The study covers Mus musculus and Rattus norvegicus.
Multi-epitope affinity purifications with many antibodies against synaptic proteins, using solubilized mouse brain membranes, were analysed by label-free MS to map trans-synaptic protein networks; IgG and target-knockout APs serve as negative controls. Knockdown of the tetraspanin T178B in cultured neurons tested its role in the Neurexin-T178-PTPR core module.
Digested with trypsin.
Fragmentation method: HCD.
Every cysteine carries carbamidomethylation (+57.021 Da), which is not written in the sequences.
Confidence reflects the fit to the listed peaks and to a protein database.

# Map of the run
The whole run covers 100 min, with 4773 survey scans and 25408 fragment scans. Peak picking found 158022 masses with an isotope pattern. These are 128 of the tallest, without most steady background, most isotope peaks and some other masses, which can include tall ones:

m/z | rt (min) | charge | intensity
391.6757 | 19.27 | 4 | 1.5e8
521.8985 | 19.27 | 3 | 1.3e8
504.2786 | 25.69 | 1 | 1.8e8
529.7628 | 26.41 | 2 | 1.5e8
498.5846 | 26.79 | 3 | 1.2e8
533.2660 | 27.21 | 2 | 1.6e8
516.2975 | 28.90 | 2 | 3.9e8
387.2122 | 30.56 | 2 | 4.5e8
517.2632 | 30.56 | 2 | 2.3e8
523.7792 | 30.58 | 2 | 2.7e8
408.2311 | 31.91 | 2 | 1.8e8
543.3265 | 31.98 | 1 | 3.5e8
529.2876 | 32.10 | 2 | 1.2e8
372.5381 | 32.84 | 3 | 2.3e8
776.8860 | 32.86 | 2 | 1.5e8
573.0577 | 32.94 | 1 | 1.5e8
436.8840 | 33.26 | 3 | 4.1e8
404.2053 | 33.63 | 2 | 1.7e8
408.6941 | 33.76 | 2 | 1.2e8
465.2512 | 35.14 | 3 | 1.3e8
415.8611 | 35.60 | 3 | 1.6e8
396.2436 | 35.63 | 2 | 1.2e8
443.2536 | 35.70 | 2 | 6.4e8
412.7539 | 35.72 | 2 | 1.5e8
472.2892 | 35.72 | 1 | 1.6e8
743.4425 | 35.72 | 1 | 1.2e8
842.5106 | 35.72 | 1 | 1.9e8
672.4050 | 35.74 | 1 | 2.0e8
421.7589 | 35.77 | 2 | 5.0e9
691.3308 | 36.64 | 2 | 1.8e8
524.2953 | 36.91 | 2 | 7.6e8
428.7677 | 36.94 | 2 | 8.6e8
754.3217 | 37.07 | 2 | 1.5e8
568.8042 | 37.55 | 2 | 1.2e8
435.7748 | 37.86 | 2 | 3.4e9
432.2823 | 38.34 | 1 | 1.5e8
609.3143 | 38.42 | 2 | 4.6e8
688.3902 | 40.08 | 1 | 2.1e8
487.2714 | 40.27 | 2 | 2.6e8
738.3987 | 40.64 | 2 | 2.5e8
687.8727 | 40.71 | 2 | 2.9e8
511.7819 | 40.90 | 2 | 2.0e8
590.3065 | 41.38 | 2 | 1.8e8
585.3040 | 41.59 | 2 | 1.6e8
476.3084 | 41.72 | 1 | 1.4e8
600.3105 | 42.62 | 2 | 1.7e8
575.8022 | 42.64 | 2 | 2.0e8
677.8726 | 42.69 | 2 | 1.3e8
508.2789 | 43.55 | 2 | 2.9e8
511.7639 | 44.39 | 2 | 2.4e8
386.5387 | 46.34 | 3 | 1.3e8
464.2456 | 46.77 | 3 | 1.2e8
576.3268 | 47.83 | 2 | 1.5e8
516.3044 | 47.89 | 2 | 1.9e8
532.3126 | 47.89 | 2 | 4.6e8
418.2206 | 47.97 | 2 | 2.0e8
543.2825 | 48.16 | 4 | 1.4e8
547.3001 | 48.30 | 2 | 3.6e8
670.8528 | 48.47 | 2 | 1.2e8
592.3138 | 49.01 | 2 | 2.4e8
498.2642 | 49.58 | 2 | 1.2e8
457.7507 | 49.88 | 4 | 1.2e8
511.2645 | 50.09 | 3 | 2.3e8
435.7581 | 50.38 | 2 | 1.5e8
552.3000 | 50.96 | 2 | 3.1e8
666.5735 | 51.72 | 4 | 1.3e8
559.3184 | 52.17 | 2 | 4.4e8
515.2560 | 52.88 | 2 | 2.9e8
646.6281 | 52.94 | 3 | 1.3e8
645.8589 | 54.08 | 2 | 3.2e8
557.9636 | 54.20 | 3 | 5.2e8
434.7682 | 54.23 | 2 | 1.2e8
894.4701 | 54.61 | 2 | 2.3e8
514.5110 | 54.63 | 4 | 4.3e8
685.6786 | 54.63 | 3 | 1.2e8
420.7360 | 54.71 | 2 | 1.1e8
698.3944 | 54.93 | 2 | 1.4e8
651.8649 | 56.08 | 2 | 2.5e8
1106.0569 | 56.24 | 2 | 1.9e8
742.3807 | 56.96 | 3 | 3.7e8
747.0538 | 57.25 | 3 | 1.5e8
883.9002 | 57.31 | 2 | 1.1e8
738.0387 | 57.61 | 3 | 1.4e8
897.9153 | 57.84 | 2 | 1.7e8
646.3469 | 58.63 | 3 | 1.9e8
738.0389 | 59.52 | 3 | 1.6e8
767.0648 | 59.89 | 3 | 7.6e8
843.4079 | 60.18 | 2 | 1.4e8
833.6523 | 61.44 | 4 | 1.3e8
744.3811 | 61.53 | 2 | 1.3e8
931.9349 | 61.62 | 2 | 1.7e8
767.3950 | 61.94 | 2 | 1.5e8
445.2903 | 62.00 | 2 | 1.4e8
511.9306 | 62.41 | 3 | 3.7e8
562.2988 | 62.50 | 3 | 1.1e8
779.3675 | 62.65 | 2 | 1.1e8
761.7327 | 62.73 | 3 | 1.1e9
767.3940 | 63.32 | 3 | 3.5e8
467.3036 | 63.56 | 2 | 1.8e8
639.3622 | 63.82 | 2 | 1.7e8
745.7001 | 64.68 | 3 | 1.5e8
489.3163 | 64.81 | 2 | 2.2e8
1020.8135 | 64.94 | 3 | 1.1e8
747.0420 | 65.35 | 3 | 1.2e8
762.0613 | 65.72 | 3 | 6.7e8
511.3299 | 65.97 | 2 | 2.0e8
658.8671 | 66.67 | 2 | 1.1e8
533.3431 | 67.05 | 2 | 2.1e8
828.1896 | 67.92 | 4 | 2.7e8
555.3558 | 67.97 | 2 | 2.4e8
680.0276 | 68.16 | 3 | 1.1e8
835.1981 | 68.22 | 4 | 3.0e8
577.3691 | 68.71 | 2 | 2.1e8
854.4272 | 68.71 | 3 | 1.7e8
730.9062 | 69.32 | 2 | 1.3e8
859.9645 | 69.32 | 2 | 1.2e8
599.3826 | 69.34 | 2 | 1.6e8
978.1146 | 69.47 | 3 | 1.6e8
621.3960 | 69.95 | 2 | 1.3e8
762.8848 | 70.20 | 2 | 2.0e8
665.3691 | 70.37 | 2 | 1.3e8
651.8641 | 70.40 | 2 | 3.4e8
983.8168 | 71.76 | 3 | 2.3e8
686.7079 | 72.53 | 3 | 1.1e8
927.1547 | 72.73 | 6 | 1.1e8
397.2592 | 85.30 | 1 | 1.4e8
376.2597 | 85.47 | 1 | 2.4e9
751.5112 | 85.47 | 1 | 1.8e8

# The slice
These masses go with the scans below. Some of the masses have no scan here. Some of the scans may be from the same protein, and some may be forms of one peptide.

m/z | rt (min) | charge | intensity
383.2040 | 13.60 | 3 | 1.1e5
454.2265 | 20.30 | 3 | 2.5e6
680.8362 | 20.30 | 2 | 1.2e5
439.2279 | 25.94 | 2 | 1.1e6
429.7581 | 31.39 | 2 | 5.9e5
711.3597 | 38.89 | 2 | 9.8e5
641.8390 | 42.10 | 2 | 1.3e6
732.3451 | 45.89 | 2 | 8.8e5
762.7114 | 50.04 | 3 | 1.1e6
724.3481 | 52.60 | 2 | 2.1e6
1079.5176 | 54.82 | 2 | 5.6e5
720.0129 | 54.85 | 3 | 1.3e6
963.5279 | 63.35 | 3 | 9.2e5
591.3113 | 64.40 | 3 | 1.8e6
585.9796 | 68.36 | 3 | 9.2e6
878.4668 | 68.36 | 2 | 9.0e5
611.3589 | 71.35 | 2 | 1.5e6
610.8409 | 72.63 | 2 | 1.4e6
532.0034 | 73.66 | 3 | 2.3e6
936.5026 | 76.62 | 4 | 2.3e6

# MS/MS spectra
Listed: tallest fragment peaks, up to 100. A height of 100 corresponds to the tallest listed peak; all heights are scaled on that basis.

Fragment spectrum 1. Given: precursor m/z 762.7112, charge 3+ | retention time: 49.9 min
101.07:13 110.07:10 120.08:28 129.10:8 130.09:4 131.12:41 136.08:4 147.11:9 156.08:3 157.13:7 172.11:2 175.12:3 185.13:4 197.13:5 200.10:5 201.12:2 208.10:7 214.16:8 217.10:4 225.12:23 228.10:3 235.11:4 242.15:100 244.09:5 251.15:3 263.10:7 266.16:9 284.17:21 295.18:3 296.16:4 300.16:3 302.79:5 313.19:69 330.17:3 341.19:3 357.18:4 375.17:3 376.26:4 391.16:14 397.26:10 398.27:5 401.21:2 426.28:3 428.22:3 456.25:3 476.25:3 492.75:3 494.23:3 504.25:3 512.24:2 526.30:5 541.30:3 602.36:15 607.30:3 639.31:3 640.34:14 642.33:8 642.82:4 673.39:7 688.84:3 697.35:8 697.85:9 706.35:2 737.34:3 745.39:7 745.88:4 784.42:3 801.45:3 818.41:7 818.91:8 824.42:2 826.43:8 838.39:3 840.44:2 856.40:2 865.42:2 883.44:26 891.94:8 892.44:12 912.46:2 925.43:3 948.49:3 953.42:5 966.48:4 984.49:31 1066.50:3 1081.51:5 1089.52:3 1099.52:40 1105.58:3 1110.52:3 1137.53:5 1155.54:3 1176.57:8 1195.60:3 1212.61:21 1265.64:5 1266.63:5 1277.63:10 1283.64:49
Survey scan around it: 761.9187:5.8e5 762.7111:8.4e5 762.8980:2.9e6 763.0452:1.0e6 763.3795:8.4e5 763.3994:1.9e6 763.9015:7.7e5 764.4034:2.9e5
Call: FDQLFGSTITSCQQAPETKK (prob. 99%)
Assigned peaks:
y(1) +K	147.11
y(3) +TK	376.26
y(5) +PE	602.36
y(6) +A	673.39
y(7) +Q	801.45
y(10) +SCQ	1176.57
y(11) +T	1277.63
y(11)++	639.31
y(15)++	818.41
y(16)++ +F	891.94
y(17)++ +L	948.49
b(2) +FD	263.10
b(3) +Q	391.16
b(4) +L	504.25
y(1)-H2O	129.10
y(1)-NH3	130.09
y(7)-NH3	784.42
a(2)	235.11
a(4)	476.25
immonium Q	101.07
immonium F	120.08
y(15)++ 13C	818.91
y(16)++ 13C	892.44
Probable co-eluting peptide: LQALDTGWNELHK, 2+, precursor 762.90. Ions: b(2) 242.15, y(2) 284.17, b(3) 313.19, y(3) 397.26, b(4) 426.28, y(4) 526.30, b(5) 541.30, y(5) 640.34, y(6) 826.43, y(7) 883.44, y(8) 984.49, y(9) 1099.52, y(10) 1212.61, y(11) 1283.64

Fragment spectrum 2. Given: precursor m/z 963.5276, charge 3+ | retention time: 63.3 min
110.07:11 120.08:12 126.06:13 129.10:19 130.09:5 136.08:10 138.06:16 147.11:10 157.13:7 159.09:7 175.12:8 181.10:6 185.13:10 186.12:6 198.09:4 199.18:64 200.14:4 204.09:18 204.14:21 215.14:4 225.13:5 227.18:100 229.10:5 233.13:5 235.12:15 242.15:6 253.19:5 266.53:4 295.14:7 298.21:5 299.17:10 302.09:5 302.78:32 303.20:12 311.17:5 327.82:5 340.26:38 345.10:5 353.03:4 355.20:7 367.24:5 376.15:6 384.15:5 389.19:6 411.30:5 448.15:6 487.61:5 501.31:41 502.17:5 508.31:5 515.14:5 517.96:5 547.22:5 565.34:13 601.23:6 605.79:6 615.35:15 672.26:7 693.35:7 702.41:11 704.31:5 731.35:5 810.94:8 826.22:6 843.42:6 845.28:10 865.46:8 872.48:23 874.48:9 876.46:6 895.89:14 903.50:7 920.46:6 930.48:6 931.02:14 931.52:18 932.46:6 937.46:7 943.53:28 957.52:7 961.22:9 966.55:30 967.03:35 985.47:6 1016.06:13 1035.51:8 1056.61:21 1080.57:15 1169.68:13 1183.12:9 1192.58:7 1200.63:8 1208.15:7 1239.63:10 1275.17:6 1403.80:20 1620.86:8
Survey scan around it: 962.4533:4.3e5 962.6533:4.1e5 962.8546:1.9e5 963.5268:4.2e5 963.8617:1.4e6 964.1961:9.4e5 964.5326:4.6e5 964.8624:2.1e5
Call: LLLANGM[Oxidation]EVALQSEPHLLAGTVNPTVGK (prob. 99%)
Assigned peaks:
y(1) +K	147.11
y(2) +G	204.14
y(3) +V	303.20
y(5) +PT	501.31
y(6) +N	615.35
y(9) +GTV	872.48
y(10) +A	943.53
y(11) +L	1056.61
y(12) +L	1169.68
y(14) +PH	1403.80
y(14)++	702.41
y(17)++ +QSE	874.48
y(18)++ +L	931.02
y(19)++ +A	966.55
y(20)++ +V	1016.06
y(24)++	1239.63
y(25)++ +A	1275.17
b(2) +LL	227.18
b(3) +L	340.26
b(4) +A	411.30
b(9)	957.52
y(1)-H2O	129.10
y(1)-NH3	130.09
y(2)-H2O	186.12
y(5)-H2O++	242.15
y(6)-H2O++	299.17
y(17)-H2O++	865.46
b(5)-NH3	508.31
b(6)-NH3	565.34
a(2)	199.18
internal-LA-CO	157.13
internal-LA	185.13
internal-PH	235.12
internal-LLA	298.21
internal-VNP	311.17
internal-PTVG	355.20
internal-NGM[Oxidation]E	448.15
immonium H	110.07
y(18)++ 13C	931.52

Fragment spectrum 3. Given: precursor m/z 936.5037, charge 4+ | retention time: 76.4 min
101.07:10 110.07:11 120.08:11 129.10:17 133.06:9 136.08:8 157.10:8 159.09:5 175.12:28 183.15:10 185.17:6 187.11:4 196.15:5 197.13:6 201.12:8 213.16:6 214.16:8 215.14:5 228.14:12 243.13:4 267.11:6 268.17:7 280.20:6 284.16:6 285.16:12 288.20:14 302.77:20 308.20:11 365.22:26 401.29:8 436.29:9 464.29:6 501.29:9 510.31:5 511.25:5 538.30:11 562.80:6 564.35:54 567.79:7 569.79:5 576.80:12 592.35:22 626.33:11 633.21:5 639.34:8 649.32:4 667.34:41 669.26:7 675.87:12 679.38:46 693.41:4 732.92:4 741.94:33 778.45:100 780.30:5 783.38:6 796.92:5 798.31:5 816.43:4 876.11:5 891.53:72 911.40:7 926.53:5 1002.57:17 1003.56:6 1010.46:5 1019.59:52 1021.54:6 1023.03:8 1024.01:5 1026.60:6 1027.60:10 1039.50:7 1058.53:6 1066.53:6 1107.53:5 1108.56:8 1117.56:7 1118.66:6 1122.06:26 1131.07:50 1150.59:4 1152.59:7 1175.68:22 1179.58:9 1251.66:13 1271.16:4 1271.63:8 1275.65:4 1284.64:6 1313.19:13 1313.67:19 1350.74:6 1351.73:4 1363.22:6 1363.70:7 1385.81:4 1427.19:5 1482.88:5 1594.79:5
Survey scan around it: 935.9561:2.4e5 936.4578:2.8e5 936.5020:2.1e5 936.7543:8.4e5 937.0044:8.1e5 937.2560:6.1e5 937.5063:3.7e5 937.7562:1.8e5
Call: LSTVHEPSSTLVVLEWEHSEPPIGVQIVDYLIR (prob. 99%)
Assigned peaks:
y(1) +R	175.12
y(2) +I	288.20
y(3) +L	401.29
y(4) +Y	564.35
y(5) +D	679.38
y(6) +V	778.45
y(7) +I	891.53
y(8) +Q	1019.59
y(8)++	510.31
y(9) +V	1118.66
y(10) +G	1175.68
y(12) +PI	1385.81
y(12)++	693.41
y(13) +P	1482.88
y(13)++	741.94
b(2) +LS	201.12
b(5) +TVH	538.30
b(6) +E	667.34
b(10)	1039.50
b(11) +L	1152.59
b(11)++	576.80
b(12) +V	1251.66
b(12)++	626.33
b(13) +V	1350.74
b(13)++	675.87
b(15)++ +LE	796.92
b(18)++ +WEH	1023.03
b(19)++ +S	1066.53
b(20)++ +E	1131.07
b(21)++ +P	1179.58
b(23)++ +PI	1284.64
b(24)++ +G	1313.19
y(8)-NH3	1002.57
y(8)-H2O++	501.29
y(13)-H2O++	732.92
b(3)-H2O	284.16
b(6)-H2O	649.32
b(10)-H2O++	511.25
b(11)-H2O++	567.79
b(20)-H2O++	1122.06
b(23)-H2O++	1275.65
a(6)	639.34
internal-GV-CO	129.10
internal-GV	157.10
internal-LV-CO	185.17
internal-TL-H2O	197.13
internal-LV	213.16
internal-TL	215.14
internal-VQ	228.14
internal-LE	243.13
internal-HE	267.11
internal-PIG	268.17
internal-GVQ	285.16
internal-PPI	308.20
internal-PPIG	365.22
internal-PPIGV	464.29
internal-PPIGVQ	592.35
immonium Q	101.07
immonium H	110.07
immonium Y	136.08
immonium W	159.09

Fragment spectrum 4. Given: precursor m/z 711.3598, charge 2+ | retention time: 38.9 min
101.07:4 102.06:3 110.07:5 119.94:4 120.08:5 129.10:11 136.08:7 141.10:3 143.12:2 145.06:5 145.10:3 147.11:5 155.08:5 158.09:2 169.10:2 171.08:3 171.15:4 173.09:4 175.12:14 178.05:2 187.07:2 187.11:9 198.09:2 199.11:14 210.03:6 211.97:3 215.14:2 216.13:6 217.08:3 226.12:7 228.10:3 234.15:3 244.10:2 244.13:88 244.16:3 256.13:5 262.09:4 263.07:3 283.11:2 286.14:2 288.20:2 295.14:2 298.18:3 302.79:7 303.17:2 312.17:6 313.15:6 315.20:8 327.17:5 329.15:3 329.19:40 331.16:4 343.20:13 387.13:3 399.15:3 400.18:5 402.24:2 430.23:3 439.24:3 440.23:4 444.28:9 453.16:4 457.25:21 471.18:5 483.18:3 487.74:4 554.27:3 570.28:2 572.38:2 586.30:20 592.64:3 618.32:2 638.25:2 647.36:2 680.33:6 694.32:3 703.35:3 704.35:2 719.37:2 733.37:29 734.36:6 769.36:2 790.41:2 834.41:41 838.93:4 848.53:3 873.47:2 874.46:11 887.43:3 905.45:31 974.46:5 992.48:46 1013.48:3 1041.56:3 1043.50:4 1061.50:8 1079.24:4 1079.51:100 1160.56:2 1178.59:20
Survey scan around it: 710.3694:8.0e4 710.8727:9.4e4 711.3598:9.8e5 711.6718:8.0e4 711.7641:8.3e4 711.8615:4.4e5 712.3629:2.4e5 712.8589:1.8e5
Call: SGVVSSATFEQPGR (prob. 99%)
Assigned peaks:
y(1) +R	175.12
y(3) +PG	329.19
y(4) +Q	457.25
y(5) +E	586.30
y(6) +F	733.37
y(7) +T	834.41
y(8) +A	905.45
y(9) +S	992.48
y(10) +S	1079.51
y(11) +V	1178.59
b(2) +SG	145.06
b(3) +V	244.13
b(4) +V	343.20
b(5) +S	430.23
y(1)-NH3	158.09
y(3)-NH3	312.17
y(4)-H2O	439.24
y(4)-NH3	440.23
y(9)-H2O	974.46
y(9)-H2O++	487.74
y(10)-H2O	1061.50
b(3)-H2O	226.12
a(3)	216.13
a(4)	315.20
internal-AT-CO	145.10
internal-PG	155.08
internal-VS-H2O	169.10
internal-AT	173.09
internal-VS	187.11
immonium Q	101.07
immonium E	102.06
immonium F	120.08

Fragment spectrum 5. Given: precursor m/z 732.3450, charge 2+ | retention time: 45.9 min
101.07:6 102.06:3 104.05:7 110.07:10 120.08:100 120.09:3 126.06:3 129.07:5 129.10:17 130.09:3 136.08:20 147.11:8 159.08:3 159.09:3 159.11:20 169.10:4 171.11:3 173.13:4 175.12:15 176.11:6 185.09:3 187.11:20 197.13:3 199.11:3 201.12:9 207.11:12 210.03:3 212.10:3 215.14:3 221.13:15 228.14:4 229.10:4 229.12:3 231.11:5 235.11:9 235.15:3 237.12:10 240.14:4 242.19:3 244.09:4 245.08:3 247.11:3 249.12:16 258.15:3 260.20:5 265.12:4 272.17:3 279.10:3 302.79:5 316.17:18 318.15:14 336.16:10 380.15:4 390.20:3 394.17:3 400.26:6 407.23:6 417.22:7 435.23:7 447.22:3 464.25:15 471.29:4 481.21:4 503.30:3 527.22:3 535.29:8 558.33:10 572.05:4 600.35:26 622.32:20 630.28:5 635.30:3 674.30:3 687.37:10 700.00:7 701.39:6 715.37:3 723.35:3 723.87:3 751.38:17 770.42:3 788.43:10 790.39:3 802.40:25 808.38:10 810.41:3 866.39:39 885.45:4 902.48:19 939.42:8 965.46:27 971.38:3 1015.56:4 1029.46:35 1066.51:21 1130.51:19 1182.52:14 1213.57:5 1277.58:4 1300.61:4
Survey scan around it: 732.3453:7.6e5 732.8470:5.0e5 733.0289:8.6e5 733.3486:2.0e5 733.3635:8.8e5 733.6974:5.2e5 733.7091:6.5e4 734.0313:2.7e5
Call: VSFTYDESAGM[Oxidation]LK (prob. 99%)
Assigned peaks:
y(1) +K	147.11
y(2) +L	260.20
y(3) +M[Oxidation]	407.23
y(4) +G	464.25
y(5) +A	535.29
y(6) +S	622.32
y(7) +E	751.38
y(8) +D	866.39
y(9) +Y	1029.46
y(10) +T	1130.51
y(11) +F	1277.58
b(2) +VS	187.11
b(4) +FT	435.23
y(1)-H2O	129.10
y(1)-NH3	130.09
y(4)-CH4SO	400.26
y(4)-NH3	447.22
y(5)-CH4SO	471.29
y(6)-CH4SO	558.33
y(7)-CH4SO	687.37
y(8)-CH4SO	802.40
y(9)-CH4SO	965.46
y(10)-CH4SO	1066.51
y(11)-H2O++	630.28
y(12)-CH4SO	1300.61
b(2)-H2O	169.10
b(3)-H2O	316.17
b(4)-H2O	417.22
a(2)	159.11
internal-AG-CO	101.07
internal-AG	129.07
internal-SA	159.08
internal-SF-CO	207.11
internal-FT-CO	221.13
internal-FT-H2O	231.11
internal-SF	235.11
internal-TY-CO	237.12
internal-DE	245.08
internal-TY-H2O	247.11
internal-FT	249.12
internal-TY	265.12
internal-YD	279.10
internal-SFT-H2O	318.15
internal-SFT	336.16
internal-TYD	380.15
internal-FTYD	527.22
immonium E	102.06
immonium M	104.05
immonium F	120.08
immonium Y	136.08
Probable co-eluting peptide: KQTESSFMAGDINSTPTLNR, 3+, precursor 733.03. Ions: y(1) 175.12, y(4) 503.30, y(5) 600.35, y(6) 701.39, y(7) 788.43, b(7) 808.38, y(8) 902.48, b(8) 939.42, y(9) 1015.56, b(11) 1182.52

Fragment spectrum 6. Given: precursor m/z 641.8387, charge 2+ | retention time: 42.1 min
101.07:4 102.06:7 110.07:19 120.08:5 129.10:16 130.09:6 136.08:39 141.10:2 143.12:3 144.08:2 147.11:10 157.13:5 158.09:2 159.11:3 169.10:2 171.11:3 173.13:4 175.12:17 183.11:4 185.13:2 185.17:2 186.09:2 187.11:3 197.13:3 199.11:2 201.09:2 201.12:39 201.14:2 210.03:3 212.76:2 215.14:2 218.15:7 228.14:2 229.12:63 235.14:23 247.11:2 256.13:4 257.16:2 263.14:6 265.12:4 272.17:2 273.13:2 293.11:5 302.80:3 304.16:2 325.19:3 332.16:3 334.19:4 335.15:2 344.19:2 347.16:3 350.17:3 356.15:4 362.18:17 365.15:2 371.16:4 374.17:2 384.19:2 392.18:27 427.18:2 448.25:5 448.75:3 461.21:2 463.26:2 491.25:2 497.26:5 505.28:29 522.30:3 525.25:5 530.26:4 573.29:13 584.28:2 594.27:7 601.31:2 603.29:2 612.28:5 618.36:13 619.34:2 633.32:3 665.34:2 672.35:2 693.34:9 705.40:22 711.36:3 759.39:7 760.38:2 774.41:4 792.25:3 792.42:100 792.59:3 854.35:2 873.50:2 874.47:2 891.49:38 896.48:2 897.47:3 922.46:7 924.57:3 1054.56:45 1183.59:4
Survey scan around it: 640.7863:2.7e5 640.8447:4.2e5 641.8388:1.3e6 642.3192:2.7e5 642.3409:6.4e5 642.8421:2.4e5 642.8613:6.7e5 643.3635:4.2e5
Call: VEYVSSLGSSVR (prob. 99%)
Assigned peaks:
y(1) +R	175.12
y(4) +SSV	448.25
y(5) +G	505.28
y(6) +L	618.36
y(7) +S	705.40
y(8) +S	792.42
y(9) +V	891.49
y(10) +Y	1054.56
y(11) +E	1183.59
b(2) +VE	229.12
b(3) +Y	392.18
b(4) +V	491.25
b(9)	922.46
y(1)-NH3	158.09
y(2)-NH3	257.16
y(3)-NH3	344.19
y(8)-H2O	774.41
y(9)-H2O	873.50
y(9)-NH3	874.47
b(3)-H2O	374.17
a(2)	201.12
a(4)	463.26
precursor-NH3++	633.32
internal-LG-CO	143.12
internal-VS-CO	159.11
internal-VS-H2O	169.10
internal-LG	171.11
internal-VS	187.11
internal-YV-CO	235.14
internal-YV	263.14
internal-EY-CO	265.12
internal-EY	293.11
internal-YVS-H2O	332.16
internal-YVS	350.17
immonium E	102.06
immonium Y	136.08

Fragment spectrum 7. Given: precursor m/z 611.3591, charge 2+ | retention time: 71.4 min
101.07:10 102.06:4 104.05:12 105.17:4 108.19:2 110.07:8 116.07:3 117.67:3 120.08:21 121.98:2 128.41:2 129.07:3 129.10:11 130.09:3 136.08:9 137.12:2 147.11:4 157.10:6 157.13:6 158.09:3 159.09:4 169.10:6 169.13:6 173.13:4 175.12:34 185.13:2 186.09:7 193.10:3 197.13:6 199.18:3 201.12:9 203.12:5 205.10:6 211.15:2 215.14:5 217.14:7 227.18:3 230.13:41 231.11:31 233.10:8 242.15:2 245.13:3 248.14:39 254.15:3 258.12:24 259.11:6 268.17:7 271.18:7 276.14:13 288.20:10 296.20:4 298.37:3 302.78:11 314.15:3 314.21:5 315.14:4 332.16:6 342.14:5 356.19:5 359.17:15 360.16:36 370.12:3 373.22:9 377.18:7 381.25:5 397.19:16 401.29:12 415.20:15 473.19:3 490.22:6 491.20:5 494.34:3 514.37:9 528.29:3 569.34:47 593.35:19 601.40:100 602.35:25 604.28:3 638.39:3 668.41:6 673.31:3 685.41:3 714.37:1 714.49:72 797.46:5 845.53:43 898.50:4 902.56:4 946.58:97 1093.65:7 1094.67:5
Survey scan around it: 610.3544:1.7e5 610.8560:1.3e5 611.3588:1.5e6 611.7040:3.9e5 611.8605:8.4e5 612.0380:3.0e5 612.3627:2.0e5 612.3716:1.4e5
Call: QFTMISLIIR (prob. 99%)
Assigned peaks:
y(1) +R	175.12
y(2) +I	288.20
y(3) +I	401.29
y(4) +L	514.37
y(5) +S	601.40
y(6) +I	714.49
y(7) +M	845.53
y(8) +T	946.58
y(9) +F	1093.65
b(2) +QF	276.14
b(3) +T	377.18
y(1)-NH3	158.09
y(2)-NH3	271.18
b(2)-H2O	258.12
b(2)-NH3	259.11
b(3)-H2O	359.17
b(3)-NH3	360.16
b(4)-H2O	490.22
b(4)-NH3	491.20
b(5)-NH3	604.28
a(1)	101.07
a(2)	248.14
precursor-H2O++	602.35
internal-IS-CO	173.13
internal-LI-CO	199.18
internal-IS	201.12
internal-TM-CO	205.10
internal-MI-CO	217.14
internal-LI	227.18
internal-TM	233.10
internal-MI	245.13
internal-ISL-H2O	296.20
internal-ISL	314.21
internal-MIS	332.16
immonium M	104.05
immonium F	120.08

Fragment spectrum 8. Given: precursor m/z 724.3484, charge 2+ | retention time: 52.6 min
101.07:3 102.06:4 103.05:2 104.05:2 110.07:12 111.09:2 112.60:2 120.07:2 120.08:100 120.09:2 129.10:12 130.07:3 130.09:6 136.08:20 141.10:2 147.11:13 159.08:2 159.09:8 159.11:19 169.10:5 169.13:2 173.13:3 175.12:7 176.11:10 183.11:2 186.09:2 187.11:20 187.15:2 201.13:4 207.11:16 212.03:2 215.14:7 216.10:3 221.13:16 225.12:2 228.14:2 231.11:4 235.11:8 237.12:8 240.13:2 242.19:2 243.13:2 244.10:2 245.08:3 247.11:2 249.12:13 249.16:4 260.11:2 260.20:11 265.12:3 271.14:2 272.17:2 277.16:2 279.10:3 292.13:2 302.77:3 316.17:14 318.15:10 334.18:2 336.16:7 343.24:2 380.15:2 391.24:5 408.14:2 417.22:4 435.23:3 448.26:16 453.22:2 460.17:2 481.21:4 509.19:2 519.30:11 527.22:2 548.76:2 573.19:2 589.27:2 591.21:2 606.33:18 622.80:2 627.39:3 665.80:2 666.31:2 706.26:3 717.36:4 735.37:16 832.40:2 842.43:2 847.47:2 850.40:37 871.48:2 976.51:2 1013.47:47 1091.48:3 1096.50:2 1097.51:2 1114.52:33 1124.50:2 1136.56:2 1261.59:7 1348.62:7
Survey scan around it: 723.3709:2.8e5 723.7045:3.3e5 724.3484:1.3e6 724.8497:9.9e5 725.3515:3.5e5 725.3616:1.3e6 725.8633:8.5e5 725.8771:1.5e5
Compared with scan 5, the neutral mass is about 15.99 Da lighter. The peaks in common include that scan's b(2), b(4), y(1) and y(2). Moved by the same mass: scan 5's y(3) to 391.24, y(4) to 448.26, y(5) to 519.30, y(6) to 606.33, y(7) to 735.37.
Call: VSFTYDESAGMLK (prob. 99%)
Assigned peaks:
y(1) +K	147.11
y(2) +L	260.20
y(3) +M	391.24
y(4) +G	448.26
y(5) +A	519.30
y(6) +S	606.33
y(7) +E	735.37
y(8) +D	850.40
y(9) +Y	1013.47
y(10) +T	1114.52
y(11) +F	1261.59
y(12) +S	1348.62
b(2) +VS	187.11
b(3) +F	334.18
b(4) +T	435.23
y(1)-H2O	129.10
y(1)-NH3	130.09
y(2)-H2O	242.19
y(7)-H2O	717.36
y(8)-H2O	832.40
y(10)-H2O	1096.50
y(10)-H2O++	548.76
y(12)-H2O++	665.80
b(2)-H2O	169.10
b(3)-H2O	316.17
b(4)-H2O	417.22
a(2)	159.11
internal-SA	159.08
internal-SF-CO	207.11
internal-SAG	216.10
internal-FT-CO	221.13
internal-FT-H2O	231.11
internal-SF	235.11
internal-TY-CO	237.12
internal-DE	245.08
internal-TY-H2O	247.11
internal-FT	249.12
internal-AGM	260.11
internal-TY	265.12
internal-YD	279.10
internal-SFT-H2O	318.15
internal-SFT	336.16
internal-TYD	380.15
internal-YDE	408.14
internal-TYDE	509.19
internal-FTYD	527.22
immonium E	102.06
immonium M	104.05
immonium F	120.08
immonium Y	136.08
y(12)-H2O++ 13C	666.31
y(10)-H2O 13C	1097.51

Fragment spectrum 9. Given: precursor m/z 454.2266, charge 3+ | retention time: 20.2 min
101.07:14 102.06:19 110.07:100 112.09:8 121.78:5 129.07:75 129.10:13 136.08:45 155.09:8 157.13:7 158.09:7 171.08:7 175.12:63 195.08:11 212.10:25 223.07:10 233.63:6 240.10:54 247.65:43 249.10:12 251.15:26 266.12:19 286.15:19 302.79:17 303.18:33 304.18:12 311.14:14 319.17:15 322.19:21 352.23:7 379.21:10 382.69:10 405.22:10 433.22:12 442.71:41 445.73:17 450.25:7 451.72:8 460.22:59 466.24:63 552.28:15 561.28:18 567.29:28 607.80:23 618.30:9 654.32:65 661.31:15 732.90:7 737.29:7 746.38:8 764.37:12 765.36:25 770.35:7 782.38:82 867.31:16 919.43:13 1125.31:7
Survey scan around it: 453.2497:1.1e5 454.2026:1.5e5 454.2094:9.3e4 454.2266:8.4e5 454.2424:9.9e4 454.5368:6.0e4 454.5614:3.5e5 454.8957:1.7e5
Call: EQALHQSTYQR (prob. 99%)
Assigned peaks:
y(1) +R	175.12
y(2) +Q	303.18
y(3) +Y	466.24
y(3)++	233.63
y(4) +T	567.29
y(5) +S	654.32
y(6) +Q	782.38
y(7) +H	919.43
y(7)++	460.22
y(9)++ +AL	552.28
y(1)-NH3	158.09
y(2)-NH3	286.15
y(6)-H2O	764.37
y(6)-NH3	765.36
y(6)-H2O++	382.69
y(7)-NH3++	451.72
y(10)-NH3++	607.80
b(2)-H2O	240.10
b(3)-H2O	311.14
b(5)-H2O	561.28
a(1)	102.06
internal-LH	251.15
internal-HQ	266.12
internal-ALH	322.19
internal-QALH	450.25
immonium Q	101.07
immonium H	110.07
immonium R-NH3	112.09
immonium Y	136.08

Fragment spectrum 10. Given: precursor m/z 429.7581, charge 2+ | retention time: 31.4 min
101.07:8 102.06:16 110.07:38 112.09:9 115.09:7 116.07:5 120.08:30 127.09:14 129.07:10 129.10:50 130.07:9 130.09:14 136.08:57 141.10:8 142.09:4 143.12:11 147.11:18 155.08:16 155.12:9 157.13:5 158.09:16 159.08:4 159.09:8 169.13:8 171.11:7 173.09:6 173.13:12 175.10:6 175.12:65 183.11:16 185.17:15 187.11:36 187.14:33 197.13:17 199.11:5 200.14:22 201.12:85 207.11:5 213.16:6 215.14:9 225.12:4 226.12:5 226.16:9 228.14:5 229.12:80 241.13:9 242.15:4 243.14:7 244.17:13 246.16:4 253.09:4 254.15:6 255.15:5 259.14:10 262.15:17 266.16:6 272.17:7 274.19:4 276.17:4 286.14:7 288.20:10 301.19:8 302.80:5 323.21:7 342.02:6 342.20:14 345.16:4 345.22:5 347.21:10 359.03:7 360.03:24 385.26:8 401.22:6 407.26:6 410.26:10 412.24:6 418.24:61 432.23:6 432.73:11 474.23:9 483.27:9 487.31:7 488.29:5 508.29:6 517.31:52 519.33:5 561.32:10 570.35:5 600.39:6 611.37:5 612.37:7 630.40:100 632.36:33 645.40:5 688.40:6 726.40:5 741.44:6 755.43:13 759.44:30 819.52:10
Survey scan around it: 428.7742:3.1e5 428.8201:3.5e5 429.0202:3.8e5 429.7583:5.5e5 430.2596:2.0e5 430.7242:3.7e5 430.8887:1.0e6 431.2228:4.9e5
Call: VELVAATR (prob. 99%)
Assigned peaks:
y(1) +R	175.12
y(2) +T	276.17
y(3) +A	347.21
y(4) +A	418.24
y(5) +V	517.31
y(6) +L	630.40
y(7) +E	759.44
b(2) +VE	229.12
b(3) +L	342.20
y(1)-NH3	158.09
y(2)-NH3	259.14
y(4)-NH3	401.22
a(2)	201.12
internal-VAA	242.15
immonium E	102.06
immonium R-NH3	112.09

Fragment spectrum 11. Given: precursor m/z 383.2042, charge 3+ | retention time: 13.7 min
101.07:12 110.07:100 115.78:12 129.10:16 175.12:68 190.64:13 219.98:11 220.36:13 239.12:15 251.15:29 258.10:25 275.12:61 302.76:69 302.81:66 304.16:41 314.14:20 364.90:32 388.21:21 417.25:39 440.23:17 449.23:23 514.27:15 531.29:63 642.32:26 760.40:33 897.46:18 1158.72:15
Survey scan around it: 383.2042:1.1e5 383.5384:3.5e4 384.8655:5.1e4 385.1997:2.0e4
Call: LHHTQNLER (prob. 99%)
Assigned peaks:
y(1) +R	175.12
y(2) +E	304.16
y(3) +L	417.25
y(4) +N	531.29
y(6) +TQ	760.40
y(7) +H	897.46
y(7)++	449.23
b(2) +LH	251.15
b(3) +H	388.21
y(4)-NH3	514.27
y(5)-NH3	642.32
y(7)-H2O++	440.23
internal-HT	239.12
internal-HH	275.12
immonium Q	101.07
immonium H	110.07

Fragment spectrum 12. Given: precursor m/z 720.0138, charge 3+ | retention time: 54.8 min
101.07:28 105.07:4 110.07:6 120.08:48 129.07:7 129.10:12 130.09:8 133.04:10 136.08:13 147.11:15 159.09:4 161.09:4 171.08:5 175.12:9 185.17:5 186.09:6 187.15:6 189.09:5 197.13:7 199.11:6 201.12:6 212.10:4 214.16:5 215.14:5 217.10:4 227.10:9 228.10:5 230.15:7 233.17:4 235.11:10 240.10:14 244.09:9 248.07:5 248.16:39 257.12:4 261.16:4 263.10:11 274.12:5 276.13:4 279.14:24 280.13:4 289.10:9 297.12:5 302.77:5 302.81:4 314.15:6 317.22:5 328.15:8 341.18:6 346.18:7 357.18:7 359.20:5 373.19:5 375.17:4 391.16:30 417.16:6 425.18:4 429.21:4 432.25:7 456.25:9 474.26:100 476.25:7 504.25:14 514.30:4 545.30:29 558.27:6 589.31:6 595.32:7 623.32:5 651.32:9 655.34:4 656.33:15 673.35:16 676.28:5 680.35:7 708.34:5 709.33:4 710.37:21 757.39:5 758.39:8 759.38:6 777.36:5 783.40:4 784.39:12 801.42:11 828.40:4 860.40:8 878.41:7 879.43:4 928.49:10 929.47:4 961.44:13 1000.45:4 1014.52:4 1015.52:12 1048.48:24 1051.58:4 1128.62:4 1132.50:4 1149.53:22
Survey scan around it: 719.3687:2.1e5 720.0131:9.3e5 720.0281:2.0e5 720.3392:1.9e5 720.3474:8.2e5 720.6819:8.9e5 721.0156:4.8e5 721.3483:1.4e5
Against scan 1, the neutral mass is about 128.09 Da lighter. The peaks in common include that scan's b(2), b(3), b(4) and y(1). Shifted by that mass: scan 1's y(3) to 248.16 (y(2) here), y(5) to 474.26 (y(4) here), y(6) to 545.30 (y(5) here), y(7) to 673.35 (y(6) here), y(10) to 1048.48 (y(9) here).
Call: FDQLFGSTITSCQQAPETK (prob. 99%)
Assigned peaks:
y(1) +K	147.11
y(2) +T	248.16
y(4) +PE	474.26
y(5) +A	545.30
y(6) +Q	673.35
y(7) +Q	801.42
y(8) +C	961.44
y(9) +S	1048.48
y(10) +T	1149.53
b(2) +FD	263.10
b(3) +Q	391.16
b(4) +L	504.25
b(5) +F	651.32
b(6) +G	708.34
y(1)-H2O	129.10
y(1)-NH3	130.09
y(2)-H2O	230.15
y(3)-H2O	359.20
y(4)-H2O	456.25
y(6)-H2O	655.34
y(6)-NH3	656.33
y(7)-H2O	783.40
y(7)-NH3	784.39
y(10)-NH3	1132.50
b(7)-H2O	777.36
b(8)-H2O	878.41
a(2)	235.11
a(4)	476.25
a(5)	623.32
internal-ST-CO	161.09
internal-ST-H2O	171.08
internal-TI-CO	187.15
internal-ST	189.09
internal-TI-H2O	197.13
internal-PE-CO	199.11
internal-TI	215.14
internal-PE	227.10
internal-LF-CO	233.17
internal-DQ	244.09
internal-SC	248.07
internal-QQ	257.12
internal-LF	261.16
internal-CQ	289.10
internal-PET	328.15
internal-DQL	357.18
internal-CQQ	417.16
immonium Q	101.07
immonium F	120.08
immonium C(cam)	133.04

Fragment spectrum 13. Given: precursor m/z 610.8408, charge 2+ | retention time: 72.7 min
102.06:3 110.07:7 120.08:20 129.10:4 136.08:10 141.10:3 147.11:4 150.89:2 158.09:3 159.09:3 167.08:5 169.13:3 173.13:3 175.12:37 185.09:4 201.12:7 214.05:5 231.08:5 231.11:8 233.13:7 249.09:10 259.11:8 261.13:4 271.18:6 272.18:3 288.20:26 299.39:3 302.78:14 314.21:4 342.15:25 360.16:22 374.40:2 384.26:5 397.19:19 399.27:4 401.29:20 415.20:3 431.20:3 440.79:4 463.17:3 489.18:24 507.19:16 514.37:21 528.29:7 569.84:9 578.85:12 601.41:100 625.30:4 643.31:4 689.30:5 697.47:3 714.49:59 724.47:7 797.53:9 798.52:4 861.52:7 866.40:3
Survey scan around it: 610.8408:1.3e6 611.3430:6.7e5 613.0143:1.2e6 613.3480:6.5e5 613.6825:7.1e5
Relative to scan 7, the neutral mass is about 1.04 Da lighter. The peaks in common include scan 7's y(1), y(2), y(3), y(4), y(5) and y(6).
Call: [Gln->pyro-Glu]-QFTM[Oxidation]ISLIIR (prob. 99%)
Assigned peaks:
y(1) +R	175.12
y(2) +I	288.20
y(3) +I	401.29
y(4) +L	514.37
y(5) +S	601.41
y(6) +I	714.49
y(7) +M[Oxidation]	861.52
b(2) +[Gln->pyro-Glu]-QF	259.11
b(3) +T	360.16
b(4) +M[Oxidation]	507.19
y(1)-NH3	158.09
y(2)-NH3	271.18
y(3)-NH3	384.26
y(6)-NH3	697.47
y(7)-CH4SO	797.53
b(3)-H2O	342.15
b(4)-H2O	489.18
b(6)-CH4SO	643.31
b(6)-H2O	689.30
a(2)	231.11
precursor-CH4SO++	578.85
internal-IS-CO	173.13
internal-IS	201.12
internal-TM[Oxidation]-H2O	231.08
internal-M[Oxidation]I-CO	233.13
internal-TM[Oxidation]	249.09
internal-M[Oxidation]I	261.13
internal-ISL	314.21
immonium F	120.08

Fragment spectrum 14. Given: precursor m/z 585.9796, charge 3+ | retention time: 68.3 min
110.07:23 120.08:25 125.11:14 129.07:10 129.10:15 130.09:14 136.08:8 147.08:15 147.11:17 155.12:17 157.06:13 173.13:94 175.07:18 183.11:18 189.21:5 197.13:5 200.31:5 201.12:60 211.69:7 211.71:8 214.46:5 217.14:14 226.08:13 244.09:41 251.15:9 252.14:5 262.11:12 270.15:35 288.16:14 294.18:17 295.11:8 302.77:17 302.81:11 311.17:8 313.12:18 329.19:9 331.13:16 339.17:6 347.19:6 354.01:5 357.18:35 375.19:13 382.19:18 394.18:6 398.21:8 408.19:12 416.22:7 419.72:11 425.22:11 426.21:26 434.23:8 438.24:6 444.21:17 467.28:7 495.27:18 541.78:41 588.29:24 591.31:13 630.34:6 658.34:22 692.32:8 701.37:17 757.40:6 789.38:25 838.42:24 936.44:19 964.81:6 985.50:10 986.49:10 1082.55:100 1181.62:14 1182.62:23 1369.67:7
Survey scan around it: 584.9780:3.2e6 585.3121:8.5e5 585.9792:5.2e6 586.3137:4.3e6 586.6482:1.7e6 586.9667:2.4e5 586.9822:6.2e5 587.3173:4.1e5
Call: LSSSSIVPFHLYMFK (prob. 99%)
Assigned peaks:
y(1) +K	147.11
y(2) +F	294.18
y(3) +M	425.22
y(4) +Y	588.29
y(5) +L	701.37
y(6) +H	838.42
y(6)++	419.72
y(7) +F	985.50
y(8) +P	1082.55
y(8)++	541.78
y(9) +V	1181.62
y(9)++	591.31
b(2) +LS	201.12
b(3) +S	288.16
b(4) +S	375.19
y(1)-H2O	129.10
y(1)-NH3	130.09
y(3)-NH3	408.19
b(2)-H2O	183.11
b(3)-H2O	270.15
b(4)-H2O	357.18
b(5)-H2O	444.21
a(2)	173.13
a(4)	347.19
internal-SS-CO	147.08
internal-SS-H2O	157.06
internal-SS	175.07
internal-VP	197.13
internal-SSS-H2O	244.09
internal-HL	251.15
internal-SSS	262.11
internal-PFH	382.19
internal-PFHL	495.27
internal-PFHLY	658.34
internal-PFHLYM	789.38
immonium H	110.07
immonium F	120.08
immonium Y	136.08

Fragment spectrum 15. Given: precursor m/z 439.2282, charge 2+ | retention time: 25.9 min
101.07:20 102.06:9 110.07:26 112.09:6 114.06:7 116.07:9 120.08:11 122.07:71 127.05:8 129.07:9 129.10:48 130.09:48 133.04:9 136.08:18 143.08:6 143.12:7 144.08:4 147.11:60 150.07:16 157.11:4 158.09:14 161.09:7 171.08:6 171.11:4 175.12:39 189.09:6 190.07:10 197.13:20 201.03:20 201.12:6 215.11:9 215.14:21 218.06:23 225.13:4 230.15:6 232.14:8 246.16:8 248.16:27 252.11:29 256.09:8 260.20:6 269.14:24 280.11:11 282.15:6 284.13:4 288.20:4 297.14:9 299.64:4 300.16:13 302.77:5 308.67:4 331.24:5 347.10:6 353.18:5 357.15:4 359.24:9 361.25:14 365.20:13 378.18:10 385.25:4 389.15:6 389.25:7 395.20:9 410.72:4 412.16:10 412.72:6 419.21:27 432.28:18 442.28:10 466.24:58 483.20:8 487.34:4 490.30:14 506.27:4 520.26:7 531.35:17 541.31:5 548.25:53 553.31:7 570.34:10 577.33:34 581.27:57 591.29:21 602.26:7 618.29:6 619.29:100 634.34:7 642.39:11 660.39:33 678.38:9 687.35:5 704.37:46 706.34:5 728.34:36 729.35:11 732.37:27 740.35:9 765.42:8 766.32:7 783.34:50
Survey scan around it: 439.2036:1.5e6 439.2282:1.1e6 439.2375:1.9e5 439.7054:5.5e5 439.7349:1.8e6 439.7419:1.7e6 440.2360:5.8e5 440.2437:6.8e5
Call: GCEVALTK (prob. 99%)
Assigned peaks:
y(1) +K	147.11
y(2) +T	248.16
y(3) +L	361.25
y(4) +A	432.28
y(5) +V	531.35
y(6) +E	660.39
y(7)++ +C	410.72
b(2) +GC	218.06
b(3) +E	347.10
y(1)-H2O	129.10
y(1)-NH3	130.09
y(2)-H2O	230.15
y(6)-H2O	642.39
a(2)	190.07
immonium E	102.06
Probable co-eluting peptide: RFDEAIK, 2+, precursor 439.74. Ions: y(2) 260.20, y(3) 331.24, b(3) 419.21, b(4) 548.25, b(5) 619.29, b(6) 732.37

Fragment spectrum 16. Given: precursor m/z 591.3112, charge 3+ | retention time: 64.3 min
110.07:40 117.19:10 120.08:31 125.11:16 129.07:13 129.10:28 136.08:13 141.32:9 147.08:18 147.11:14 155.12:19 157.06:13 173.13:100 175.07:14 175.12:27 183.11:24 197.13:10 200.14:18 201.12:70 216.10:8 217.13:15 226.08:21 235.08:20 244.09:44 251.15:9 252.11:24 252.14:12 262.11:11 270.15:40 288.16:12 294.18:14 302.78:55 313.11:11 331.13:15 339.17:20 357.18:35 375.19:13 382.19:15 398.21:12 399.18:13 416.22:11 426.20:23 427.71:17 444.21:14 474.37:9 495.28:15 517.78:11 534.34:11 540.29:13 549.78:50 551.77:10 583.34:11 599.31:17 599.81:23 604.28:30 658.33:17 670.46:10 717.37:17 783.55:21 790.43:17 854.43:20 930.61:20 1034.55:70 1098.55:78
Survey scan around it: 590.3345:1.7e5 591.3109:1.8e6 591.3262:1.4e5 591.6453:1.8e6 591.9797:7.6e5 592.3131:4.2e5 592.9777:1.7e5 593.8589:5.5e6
Compared with scan 14, the neutral mass is about 15.99 Da heavier. The peaks in common include that scan's b(2), b(3), b(4), y(1) and y(2). Moved by the same mass, divided by the ion's charge: scan 14's y(4) to 604.28, y(5) to 717.37, y(6) to 854.43, y(6)++ to 427.71, y(8) to 1098.55.
Call: LSSSSIVPFHLYM[Oxidation]FK (prob. 99%)
Assigned peaks:
y(1) +K	147.11
y(2) +F	294.18
y(4) +YM[Oxidation]	604.28
y(5) +L	717.37
y(6) +H	854.43
y(6)++	427.71
y(8) +PF	1098.55
y(8)++	549.78
y(9)++ +V	599.31
b(2) +LS	201.12
b(3) +S	288.16
b(4) +S	375.19
y(1)-H2O	129.10
y(4)-CH4SO	540.29
y(6)-CH4SO	790.43
y(8)-CH4SO	1034.55
y(8)-CH4SO++	517.78
b(2)-H2O	183.11
b(3)-H2O	270.15
b(4)-H2O	357.18
b(5)-H2O	444.21
a(2)	173.13
internal-SS-CO	147.08
internal-SS-H2O	157.06
internal-SS	175.07
internal-VP	197.13
internal-SSS-H2O	244.09
internal-HL	251.15
internal-SSS	262.11
internal-PFH	382.19
internal-PFHLY	658.33
immonium H	110.07
immonium F	120.08
immonium Y	136.08
y(9)++ 13C	599.81

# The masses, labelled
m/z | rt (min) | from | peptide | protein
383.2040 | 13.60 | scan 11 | LHHTQNLER | Arhgap32
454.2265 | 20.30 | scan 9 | EQALHQSTYQR | Slc7a14
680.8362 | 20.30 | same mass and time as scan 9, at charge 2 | EQALHQSTYQR | Slc7a14
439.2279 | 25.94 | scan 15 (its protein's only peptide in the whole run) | GCEVALTK | MKIAA0743 protein (Q6ZQ56) (rests on one peptide)
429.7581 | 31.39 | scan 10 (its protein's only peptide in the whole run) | VELVAATR | Ttyh1 (rests on one peptide)
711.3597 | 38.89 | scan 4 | SGVVSSATFEQPGR | Pgs1
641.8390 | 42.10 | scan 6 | VEYVSSLGSSVR | Arhgap32
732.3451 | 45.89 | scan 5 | VSFTYDESAGM[Oxidation]LK | Tenm4
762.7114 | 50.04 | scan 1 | FDQLFGSTITSCQQAPETKK | Tenm4
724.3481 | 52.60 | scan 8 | VSFTYDESAGMLK | Tenm4
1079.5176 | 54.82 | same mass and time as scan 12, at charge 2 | FDQLFGSTITSCQQAPETK | Tenm4
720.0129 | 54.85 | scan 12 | FDQLFGSTITSCQQAPETK | Tenm4
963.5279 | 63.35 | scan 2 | LLLANGM[Oxidation]EVALQSEPHLLAGTVNPTVGK | Tenm4
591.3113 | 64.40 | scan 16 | LSSSSIVPFHLYM[Oxidation]FK | Tenm4
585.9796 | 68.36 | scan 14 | LSSSSIVPFHLYMFK | Tenm4
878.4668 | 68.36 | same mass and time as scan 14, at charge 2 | LSSSSIVPFHLYMFK | Tenm4
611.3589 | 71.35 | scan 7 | QFTMISLIIR | Astn1
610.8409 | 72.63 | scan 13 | [Gln->pyro-Glu]-QFTM[Oxidation]ISLIIR | Astn1
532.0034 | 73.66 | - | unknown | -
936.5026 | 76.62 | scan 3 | LSTVHEPSSTLVVLEWEHSEPPIGVQIVDYLIR | Astn1

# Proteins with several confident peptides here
- Scans 1, 2, 5, 8, 12, 14 and 16: 5 peptides of Teneurin transmembrane protein 4 (Tenm4, A0ABK0LJN5, Rattus norvegicus). These scans cover residues 1865-1892, 2125-2137, 2534-2548 and 2634-2653 of its 2864 residues.
- Scans 3, 7 and 13: 2 peptides of RCG46046 (Astn1, A6ID38, Rattus norvegicus). These scans cover residues 1036-1068 and 1111-1120 of its 1302 residues.
- Scans 6 and 11: 2 peptides of Rho GTPase-activating protein 32 (Arhgap32, Q811P8, Mus musculus). These scans cover residues 1558-1569 and 1993-2001 of its 2089 residues.